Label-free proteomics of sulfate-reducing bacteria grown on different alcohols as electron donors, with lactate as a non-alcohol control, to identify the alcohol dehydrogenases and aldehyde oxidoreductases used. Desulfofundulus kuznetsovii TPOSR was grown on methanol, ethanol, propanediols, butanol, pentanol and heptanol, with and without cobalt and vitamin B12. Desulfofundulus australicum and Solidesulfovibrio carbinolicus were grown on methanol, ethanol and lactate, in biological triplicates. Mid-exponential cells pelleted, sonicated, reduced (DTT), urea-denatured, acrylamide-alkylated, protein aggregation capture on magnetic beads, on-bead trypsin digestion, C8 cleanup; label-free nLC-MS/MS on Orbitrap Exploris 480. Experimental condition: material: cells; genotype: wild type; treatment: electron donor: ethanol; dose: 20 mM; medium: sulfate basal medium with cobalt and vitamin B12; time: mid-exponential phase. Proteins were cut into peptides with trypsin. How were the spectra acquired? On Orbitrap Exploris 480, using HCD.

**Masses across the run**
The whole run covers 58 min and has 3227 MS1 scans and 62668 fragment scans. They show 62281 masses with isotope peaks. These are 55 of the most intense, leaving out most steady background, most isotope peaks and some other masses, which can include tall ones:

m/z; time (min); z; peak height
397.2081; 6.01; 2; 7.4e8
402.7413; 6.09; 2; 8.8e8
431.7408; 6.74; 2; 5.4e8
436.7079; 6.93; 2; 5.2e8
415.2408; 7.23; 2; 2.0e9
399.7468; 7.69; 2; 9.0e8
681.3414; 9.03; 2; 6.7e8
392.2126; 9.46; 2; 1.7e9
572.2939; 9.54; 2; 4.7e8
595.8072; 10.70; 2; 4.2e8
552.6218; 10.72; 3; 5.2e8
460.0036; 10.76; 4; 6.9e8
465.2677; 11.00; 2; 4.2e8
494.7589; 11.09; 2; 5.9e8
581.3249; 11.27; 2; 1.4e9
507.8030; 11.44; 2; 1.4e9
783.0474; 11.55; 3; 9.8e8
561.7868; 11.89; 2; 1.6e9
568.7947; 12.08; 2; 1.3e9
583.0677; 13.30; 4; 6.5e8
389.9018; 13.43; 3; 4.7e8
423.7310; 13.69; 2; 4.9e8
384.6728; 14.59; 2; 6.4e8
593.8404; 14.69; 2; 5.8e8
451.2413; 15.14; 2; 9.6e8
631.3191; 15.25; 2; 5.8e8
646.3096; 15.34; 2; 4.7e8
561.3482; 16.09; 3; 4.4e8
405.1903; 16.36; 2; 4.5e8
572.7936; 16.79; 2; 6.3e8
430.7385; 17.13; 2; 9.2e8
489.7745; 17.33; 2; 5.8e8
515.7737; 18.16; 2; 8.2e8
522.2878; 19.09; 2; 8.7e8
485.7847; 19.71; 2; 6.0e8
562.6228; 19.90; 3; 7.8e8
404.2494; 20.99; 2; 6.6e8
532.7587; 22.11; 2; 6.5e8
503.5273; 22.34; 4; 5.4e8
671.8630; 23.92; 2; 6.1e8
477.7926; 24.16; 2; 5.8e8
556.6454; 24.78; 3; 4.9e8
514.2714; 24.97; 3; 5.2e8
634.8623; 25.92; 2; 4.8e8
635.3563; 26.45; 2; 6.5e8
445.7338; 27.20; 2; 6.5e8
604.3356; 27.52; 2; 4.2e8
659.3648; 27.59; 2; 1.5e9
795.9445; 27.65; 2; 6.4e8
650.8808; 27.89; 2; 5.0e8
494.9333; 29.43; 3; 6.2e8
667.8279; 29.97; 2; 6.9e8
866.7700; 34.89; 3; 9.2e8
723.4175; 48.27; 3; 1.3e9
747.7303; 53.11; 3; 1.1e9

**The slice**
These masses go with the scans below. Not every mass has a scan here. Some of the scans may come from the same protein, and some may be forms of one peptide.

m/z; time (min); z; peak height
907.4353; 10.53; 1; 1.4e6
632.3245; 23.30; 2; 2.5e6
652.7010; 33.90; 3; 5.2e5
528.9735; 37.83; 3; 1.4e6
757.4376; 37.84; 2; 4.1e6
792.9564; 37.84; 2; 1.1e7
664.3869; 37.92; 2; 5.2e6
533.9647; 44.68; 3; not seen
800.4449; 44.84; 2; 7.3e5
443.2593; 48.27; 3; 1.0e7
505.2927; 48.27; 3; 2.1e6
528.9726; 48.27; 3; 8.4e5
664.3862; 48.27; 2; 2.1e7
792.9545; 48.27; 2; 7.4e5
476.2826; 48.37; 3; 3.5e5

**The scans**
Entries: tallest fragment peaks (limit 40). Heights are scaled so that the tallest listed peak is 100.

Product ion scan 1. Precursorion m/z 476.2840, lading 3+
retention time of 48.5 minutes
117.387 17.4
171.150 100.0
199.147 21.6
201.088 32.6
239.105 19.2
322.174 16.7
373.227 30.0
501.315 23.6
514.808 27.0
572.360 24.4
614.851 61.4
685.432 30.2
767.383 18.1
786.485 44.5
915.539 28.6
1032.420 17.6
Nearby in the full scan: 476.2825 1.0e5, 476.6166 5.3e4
Peak assignments:
* 501.315 = y4+
* 572.360 = y5+
* 685.432 = y6+
* 786.485 = y7+
* 915.539 = y8+
* 514.808 = y9++
* 614.851 = y11++
* 199.147 = b2+
* 171.150 = a2+
* 201.088 = internal AE
Hits: {"VVAELETLAKPTR": "near certain"}
Source protein: Chaperonin GroEL (groL, A0A4V0YRB5, Solidesulfovibrio carbinolicus)

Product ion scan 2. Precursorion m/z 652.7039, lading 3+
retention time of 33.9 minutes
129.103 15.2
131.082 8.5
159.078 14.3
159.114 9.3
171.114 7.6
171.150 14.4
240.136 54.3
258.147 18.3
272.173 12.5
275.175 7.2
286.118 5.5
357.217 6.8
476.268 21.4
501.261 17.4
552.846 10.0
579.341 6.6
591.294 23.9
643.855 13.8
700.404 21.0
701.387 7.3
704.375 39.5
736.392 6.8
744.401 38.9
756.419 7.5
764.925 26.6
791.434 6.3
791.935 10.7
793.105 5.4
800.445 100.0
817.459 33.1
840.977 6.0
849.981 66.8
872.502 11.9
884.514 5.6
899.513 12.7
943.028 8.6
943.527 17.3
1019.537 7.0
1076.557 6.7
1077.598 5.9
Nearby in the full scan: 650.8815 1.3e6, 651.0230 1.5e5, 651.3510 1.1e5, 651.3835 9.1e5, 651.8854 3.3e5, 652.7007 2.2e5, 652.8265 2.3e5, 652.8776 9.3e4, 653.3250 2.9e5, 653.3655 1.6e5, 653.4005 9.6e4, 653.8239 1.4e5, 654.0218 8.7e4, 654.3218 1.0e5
Peak assignments:
* 275.175 = y2+
* 744.401 = y6+
* 872.502 = y7+
* 579.341 = y10++
* 643.855 = y11++
* 700.404 = y12++
* 764.925 = y13++
* 800.445 = y14++
* 849.981 = y15++
* 899.513 = y16++
* 943.028 = y17++
* 159.078 = b2+
* 258.147 = b3+
* 357.217 = b4+
* 129.103 = y1-H2O+
* 756.419 = y13-NH3++
* 791.434 = y14-H2O++
* 791.935 = y14-NH3++
* 840.977 = y15-H2O++
* 240.136 = b3-H2O+
* 131.082 = a2+
* 171.114 = internal VA
* 943.527 = y17++ 13C
Hits: {"ASVVAELETLAKPTRDQK": "near certain"}
Source protein: Chaperonin GroEL (groL, A0A4V0YRB5, Solidesulfovibrio carbinolicus)

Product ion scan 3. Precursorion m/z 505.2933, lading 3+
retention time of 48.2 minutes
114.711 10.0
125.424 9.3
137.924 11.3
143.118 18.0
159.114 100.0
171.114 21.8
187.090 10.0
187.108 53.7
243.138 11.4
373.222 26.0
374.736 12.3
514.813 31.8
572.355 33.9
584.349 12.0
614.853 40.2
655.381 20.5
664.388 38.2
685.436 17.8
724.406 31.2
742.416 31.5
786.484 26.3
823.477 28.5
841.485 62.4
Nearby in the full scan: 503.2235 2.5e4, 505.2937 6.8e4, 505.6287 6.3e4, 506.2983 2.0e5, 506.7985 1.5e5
Compared with scan 1, the neutral mass is about 87.03 Da heavier. Shared peaks include scan 1's y5+, y6+, y7+, y9++ and y11++.
Peak assignments:
* 373.222 = y3+
* 572.355 = y5+
* 685.436 = y6+
* 786.484 = y7+
* 514.813 = y9++
* 614.853 = y11++
* 664.388 = y12++
* 187.108 = b2+
* 655.381 = y12-H2O++
* 159.114 = a2+
* 143.118 = internal VA-CO
* 171.114 = internal VA
* 243.138 = internal EL
Hits: {"SVVAELETLAKPTR": "near certain"}
Source protein: Chaperonin GroEL (groL, A0A4V0YRB5, Solidesulfovibrio carbinolicus)

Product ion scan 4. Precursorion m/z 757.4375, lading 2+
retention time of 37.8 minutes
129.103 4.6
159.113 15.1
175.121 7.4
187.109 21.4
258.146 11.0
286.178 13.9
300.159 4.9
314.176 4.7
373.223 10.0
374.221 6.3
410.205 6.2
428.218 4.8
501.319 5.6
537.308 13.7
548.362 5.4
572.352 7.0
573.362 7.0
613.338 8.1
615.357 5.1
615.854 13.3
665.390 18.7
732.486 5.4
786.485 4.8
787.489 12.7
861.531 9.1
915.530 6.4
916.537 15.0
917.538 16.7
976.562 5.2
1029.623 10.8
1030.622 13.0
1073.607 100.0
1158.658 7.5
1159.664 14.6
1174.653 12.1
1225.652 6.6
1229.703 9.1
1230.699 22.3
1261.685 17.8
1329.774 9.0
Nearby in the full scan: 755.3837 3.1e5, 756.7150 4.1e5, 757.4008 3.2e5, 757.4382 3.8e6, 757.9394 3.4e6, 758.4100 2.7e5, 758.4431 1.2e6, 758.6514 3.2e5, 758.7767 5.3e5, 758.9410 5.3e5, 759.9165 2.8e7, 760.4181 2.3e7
Same neutral mass as scan 3, in a different charge state, but 10 min earlier. The peaks in common include that scan's b2+, y3+, y5+ and y7+.
Peak assignments:
* 175.121 = y1+
* 373.223 = y3+
* 501.319 = y4+
* 572.352 = y5+
* 786.485 = y7+
* 915.530 = y8+
* 187.109 = b2+
* 286.178 = b3+
* 159.113 = a2+
Hits: {"SVVAELETLAKPTR": "near certain"}
Source protein: Chaperonin GroEL (groL, A0A4V0YRB5, Solidesulfovibrio carbinolicus)

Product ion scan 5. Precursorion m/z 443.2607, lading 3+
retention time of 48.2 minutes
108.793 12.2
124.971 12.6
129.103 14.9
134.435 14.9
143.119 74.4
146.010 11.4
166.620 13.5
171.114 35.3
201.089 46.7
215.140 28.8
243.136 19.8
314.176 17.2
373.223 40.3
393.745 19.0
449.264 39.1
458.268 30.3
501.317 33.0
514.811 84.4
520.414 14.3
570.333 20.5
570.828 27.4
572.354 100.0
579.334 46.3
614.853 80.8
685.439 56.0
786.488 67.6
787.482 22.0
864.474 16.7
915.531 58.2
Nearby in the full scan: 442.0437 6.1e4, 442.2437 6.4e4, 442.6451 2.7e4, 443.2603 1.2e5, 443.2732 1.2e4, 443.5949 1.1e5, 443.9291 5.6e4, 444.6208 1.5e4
Against scan 1, this peptide measures about 99.07 Da lighter. The peaks in common include scan 1's y4+, y5+, y6+, y7+, y8+, y9++ and y11++.
Peak assignments:
* 373.223 = y3+
* 501.317 = y4+
* 572.354 = y5+
* 685.439 = y6+
* 786.488 = y7+
* 393.745 = y7++
* 915.531 = y8+
* 458.268 = y8++
* 514.811 = y9++
* 579.334 = y10++
* 614.853 = y11++
* 171.114 = b2+
* 449.264 = y8-H2O++
* 570.333 = y10-H2O++
* 143.119 = a2+
* 201.089 = internal AE
* 215.140 = internal TL
* 243.136 = internal EL
Hits: {"VAELETLAKPTR": "near certain"}
Source protein: Chaperonin GroEL (groL, A0A4V0YRB5, Solidesulfovibrio carbinolicus)

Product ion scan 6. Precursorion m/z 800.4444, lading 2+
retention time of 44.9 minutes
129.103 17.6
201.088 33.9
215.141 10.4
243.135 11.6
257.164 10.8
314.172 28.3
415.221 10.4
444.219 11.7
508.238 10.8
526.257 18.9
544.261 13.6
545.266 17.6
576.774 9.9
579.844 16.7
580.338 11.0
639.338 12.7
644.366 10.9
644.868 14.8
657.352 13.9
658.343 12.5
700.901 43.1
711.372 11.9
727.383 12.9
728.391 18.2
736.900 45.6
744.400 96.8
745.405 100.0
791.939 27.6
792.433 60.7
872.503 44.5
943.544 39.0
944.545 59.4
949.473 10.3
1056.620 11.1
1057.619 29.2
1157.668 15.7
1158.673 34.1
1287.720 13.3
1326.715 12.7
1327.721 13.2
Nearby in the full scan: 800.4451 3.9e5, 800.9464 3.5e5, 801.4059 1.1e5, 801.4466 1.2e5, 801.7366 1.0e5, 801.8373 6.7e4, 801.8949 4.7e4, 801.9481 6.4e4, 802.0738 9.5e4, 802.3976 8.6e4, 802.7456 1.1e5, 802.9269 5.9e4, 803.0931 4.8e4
Peak assignments:
* 744.400 = y6+
* 872.503 = y7+
* 943.544 = y8+
* 1056.620 = y9+
* 1157.668 = y10+
* 201.088 = b2+
* 314.172 = b3+
* 544.261 = b5+
* 657.352 = b6+
* 728.391 = b7+
* 727.383 = b13++
* 129.103 = y1-H2O+
* 257.164 = y2-H2O+
* 526.257 = b5-H2O+
* 639.338 = b6-H2O+
* 791.939 = parent-NH3++
* 415.221 = internal ETLA
Hits: {"AELETLAKPTRDQK": "near certain"}
Source protein: Chaperonin GroEL (groL, A0A4V0YRB5, Solidesulfovibrio carbinolicus)

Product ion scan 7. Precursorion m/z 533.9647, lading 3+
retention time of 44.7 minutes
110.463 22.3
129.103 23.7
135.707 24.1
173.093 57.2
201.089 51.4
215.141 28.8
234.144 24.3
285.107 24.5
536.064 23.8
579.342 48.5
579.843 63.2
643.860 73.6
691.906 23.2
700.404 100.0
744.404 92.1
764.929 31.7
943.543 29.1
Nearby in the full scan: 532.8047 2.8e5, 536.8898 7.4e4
The same neutral mass as scan 6, at another charge and at about the same time. Recurring here: scan 6's b2+, y6+ and y8+.
Peak assignments:
* 744.404 = y6+
* 943.543 = y8+
* 579.342 = y10++
* 643.860 = y11++
* 700.404 = y12++
* 764.929 = y13++
* 201.089 = b2+
* 129.103 = y1-H2O+
* 173.093 = a2+
* 215.141 = internal TL
* 579.843 = y10++ 13C
Hits: {"AELETLAKPTRDQK": "very likely"}
Source protein: Chaperonin GroEL (groL, A0A4V0YRB5, Solidesulfovibrio carbinolicus)

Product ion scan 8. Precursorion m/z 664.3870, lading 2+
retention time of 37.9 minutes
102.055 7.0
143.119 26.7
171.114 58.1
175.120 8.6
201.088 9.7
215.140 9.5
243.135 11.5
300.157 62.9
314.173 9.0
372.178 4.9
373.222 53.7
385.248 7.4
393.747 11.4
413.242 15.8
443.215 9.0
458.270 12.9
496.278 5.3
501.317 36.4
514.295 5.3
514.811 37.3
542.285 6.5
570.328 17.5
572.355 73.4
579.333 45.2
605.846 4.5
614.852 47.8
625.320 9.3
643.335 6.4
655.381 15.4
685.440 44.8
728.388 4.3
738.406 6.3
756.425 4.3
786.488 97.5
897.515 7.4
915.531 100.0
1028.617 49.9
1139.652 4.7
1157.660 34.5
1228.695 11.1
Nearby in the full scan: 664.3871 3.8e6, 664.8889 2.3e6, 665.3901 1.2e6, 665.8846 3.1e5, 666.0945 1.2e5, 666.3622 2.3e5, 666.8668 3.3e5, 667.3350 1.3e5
Same neutral mass as scan 5, in a different charge state, but 10 min earlier. Recurring here: that scan's y6+, y7+, y7++, y8+, y8++, y9++, y10++ and y11++.
Peak assignments:
* 175.120 = y1+
* 373.222 = y3+
* 501.317 = y4+
* 572.355 = y5+
* 685.440 = y6+
* 786.488 = y7+
* 393.747 = y7++
* 915.531 = y8+
* 458.270 = y8++
* 1028.617 = y9+
* 514.811 = y9++
* 1157.660 = y10+
* 579.333 = y10++
* 1228.695 = y11+
* 614.852 = y11++
* 171.114 = b2+
* 300.157 = b3+
* 413.242 = b4+
* 542.285 = b5+
* 643.335 = b6+
* 756.425 = b7+
* 897.515 = y8-H2O+
* 1139.652 = y10-H2O+
* 570.328 = y10-H2O++
* 605.846 = y11-H2O++
* 625.320 = b6-H2O+
* 738.406 = b7-H2O+
* 143.119 = a2+
* 385.248 = a4+
* 655.381 = parent-H2O++
* 201.088 = internal AE
* 215.140 = internal TL
* 243.135 = internal EL
* 314.173 = internal AEL
* 372.178 = internal ELE
* 443.215 = internal AELE
* 102.055 = immonium E
Hits: {"VAELETLAKPTR": "near certain"}
Source protein: Chaperonin GroEL (groL, A0A4V0YRB5, Solidesulfovibrio carbinolicus)

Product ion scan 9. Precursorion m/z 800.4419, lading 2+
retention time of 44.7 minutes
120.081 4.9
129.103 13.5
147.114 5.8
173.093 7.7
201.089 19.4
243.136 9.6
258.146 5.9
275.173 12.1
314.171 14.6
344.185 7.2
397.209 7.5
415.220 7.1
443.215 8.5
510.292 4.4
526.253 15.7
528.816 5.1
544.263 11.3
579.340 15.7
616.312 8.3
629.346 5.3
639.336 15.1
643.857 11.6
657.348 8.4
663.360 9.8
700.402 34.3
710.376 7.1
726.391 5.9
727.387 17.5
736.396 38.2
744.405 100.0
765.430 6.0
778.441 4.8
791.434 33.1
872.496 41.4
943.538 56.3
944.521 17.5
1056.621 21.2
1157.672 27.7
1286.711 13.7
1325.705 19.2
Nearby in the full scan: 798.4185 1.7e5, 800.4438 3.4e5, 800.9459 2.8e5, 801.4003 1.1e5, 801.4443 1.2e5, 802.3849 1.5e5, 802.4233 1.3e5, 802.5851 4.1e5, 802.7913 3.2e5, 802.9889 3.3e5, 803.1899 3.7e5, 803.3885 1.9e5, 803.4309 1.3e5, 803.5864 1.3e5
The same neutral mass as scan 7, at another charge and at about the same time. Recurring here: scan 7's b2+, y6+, y8+, y10++, y11++ and y12++.
Peak assignments:
* 147.114 = y1+
* 275.173 = y2+
* 744.405 = y6+
* 872.496 = y7+
* 943.538 = y8+
* 1056.621 = y9+
* 528.816 = y9++
* 1157.672 = y10+
* 579.340 = y10++
* 1286.711 = y11+
* 643.857 = y11++
* 700.402 = y12++
* 201.089 = b2+
* 314.171 = b3+
* 443.215 = b4+
* 544.263 = b5+
* 657.348 = b6+
* 1325.705 = b12+
* 663.360 = b12++
* 727.387 = b13++
* 129.103 = y1-H2O+
* 258.146 = y2-NH3+
* 629.346 = y5-H2O+
* 726.391 = y6-H2O+
* 526.253 = b5-H2O+
* 639.336 = b6-H2O+
* 710.376 = b7-H2O+
* 173.093 = a2+
* 415.220 = a4+
* 791.434 = parent-H2O++
* 243.136 = internal EL
* 344.185 = internal LET
Hits: {"AELETLAKPTRDQK": "near certain"}
Source protein: Chaperonin GroEL (groL, A0A4V0YRB5, Solidesulfovibrio carbinolicus)

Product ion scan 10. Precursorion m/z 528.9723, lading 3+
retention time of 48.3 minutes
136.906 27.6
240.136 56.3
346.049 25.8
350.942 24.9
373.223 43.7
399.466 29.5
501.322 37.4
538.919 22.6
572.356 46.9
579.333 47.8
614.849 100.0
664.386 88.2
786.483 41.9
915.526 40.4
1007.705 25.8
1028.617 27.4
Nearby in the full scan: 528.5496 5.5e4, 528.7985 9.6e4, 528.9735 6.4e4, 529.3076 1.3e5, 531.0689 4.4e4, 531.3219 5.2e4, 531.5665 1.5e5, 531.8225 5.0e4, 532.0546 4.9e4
Against scan 4, this peptide measures about 71.03 Da heavier. The peaks in common include that scan's y3+, y4+, y5+, y7+ and y8+.
Peak assignments:
* 373.223 = y3+
* 501.322 = y4+
* 572.356 = y5+
* 786.483 = y7+
* 915.526 = y8+
* 1028.617 = y9+
* 579.333 = y10++
* 614.849 = y11++
* 664.386 = y12++
* 240.136 = b3-H2O+
Hits: {"ASVVAELETLAKPTR": "near certain"}
Source protein: Chaperonin GroEL (groL, A0A4V0YRB5, Solidesulfovibrio carbinolicus)

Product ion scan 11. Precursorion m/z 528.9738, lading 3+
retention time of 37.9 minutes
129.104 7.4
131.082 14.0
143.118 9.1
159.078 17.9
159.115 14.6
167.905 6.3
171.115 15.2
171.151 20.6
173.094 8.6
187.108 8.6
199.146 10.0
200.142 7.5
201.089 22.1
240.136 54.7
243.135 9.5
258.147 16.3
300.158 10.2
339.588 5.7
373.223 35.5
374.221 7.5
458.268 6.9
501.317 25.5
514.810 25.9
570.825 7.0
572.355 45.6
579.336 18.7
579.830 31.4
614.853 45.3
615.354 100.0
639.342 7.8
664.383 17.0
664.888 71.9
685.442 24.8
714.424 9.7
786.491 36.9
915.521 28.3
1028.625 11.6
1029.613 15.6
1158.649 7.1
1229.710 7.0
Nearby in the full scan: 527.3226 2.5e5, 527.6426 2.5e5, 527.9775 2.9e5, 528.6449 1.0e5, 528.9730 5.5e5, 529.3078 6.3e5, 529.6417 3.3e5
The same precursor as scan 10, but 10 min earlier. Shared peaks include scan 10's y4+, y5+, y7+, y8+, y9+, y10++, y11++ and y12++.
Peak assignments:
* 373.223 = y3+
* 501.317 = y4+
* 572.355 = y5+
* 685.442 = y6+
* 786.491 = y7+
* 915.521 = y8+
* 458.268 = y8++
* 1028.625 = y9+
* 514.810 = y9++
* 579.336 = y10++
* 614.853 = y11++
* 664.383 = y12++
* 159.078 = b2+
* 258.147 = b3+
* 570.825 = y10-NH3++
* 240.136 = b3-H2O+
* 131.082 = a2+
* 143.118 = internal VA-CO
* 159.115 = internal SV-CO
* 171.115 = internal VA
* 171.151 = internal VV-CO
* 173.094 = internal AE-CO
* 187.108 = internal SV
* 199.146 = internal VV
* 200.142 = internal AK
* 201.089 = internal AE
* 243.135 = internal EL
* 300.158 = internal VAE
Hits: {"ASVVAELETLAKPTR": "near certain"}
Source protein: Chaperonin GroEL (groL, A0A4V0YRB5, Solidesulfovibrio carbinolicus)

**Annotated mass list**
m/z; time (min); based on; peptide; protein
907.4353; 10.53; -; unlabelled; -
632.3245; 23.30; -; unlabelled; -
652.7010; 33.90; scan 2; ASVVAELETLAKPTRDQK; groL
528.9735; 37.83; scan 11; ASVVAELETLAKPTR; groL
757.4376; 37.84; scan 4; SVVAELETLAKPTR; groL
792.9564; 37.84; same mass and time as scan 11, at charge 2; ASVVAELETLAKPTR; groL
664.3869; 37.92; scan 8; VAELETLAKPTR; groL
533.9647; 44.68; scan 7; AELETLAKPTRDQK; groL
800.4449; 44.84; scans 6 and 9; AELETLAKPTRDQK; groL
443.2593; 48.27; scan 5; VAELETLAKPTR; groL
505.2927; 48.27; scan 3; SVVAELETLAKPTR; groL
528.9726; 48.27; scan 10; ASVVAELETLAKPTR; groL
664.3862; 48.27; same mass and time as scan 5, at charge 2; VAELETLAKPTR; groL
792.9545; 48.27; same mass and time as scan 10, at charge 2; ASVVAELETLAKPTR; groL
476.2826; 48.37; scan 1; VVAELETLAKPTR; groL

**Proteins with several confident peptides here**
- Scans 1, 2, 3, 4, 5, 6, 7, 8, 9, 10 and 11: 6 peptides of Chaperonin GroEL (groL, A0A4V0YRB5, Solidesulfovibrio carbinolicus). These scans cover residues 125-142 of its 546 residues.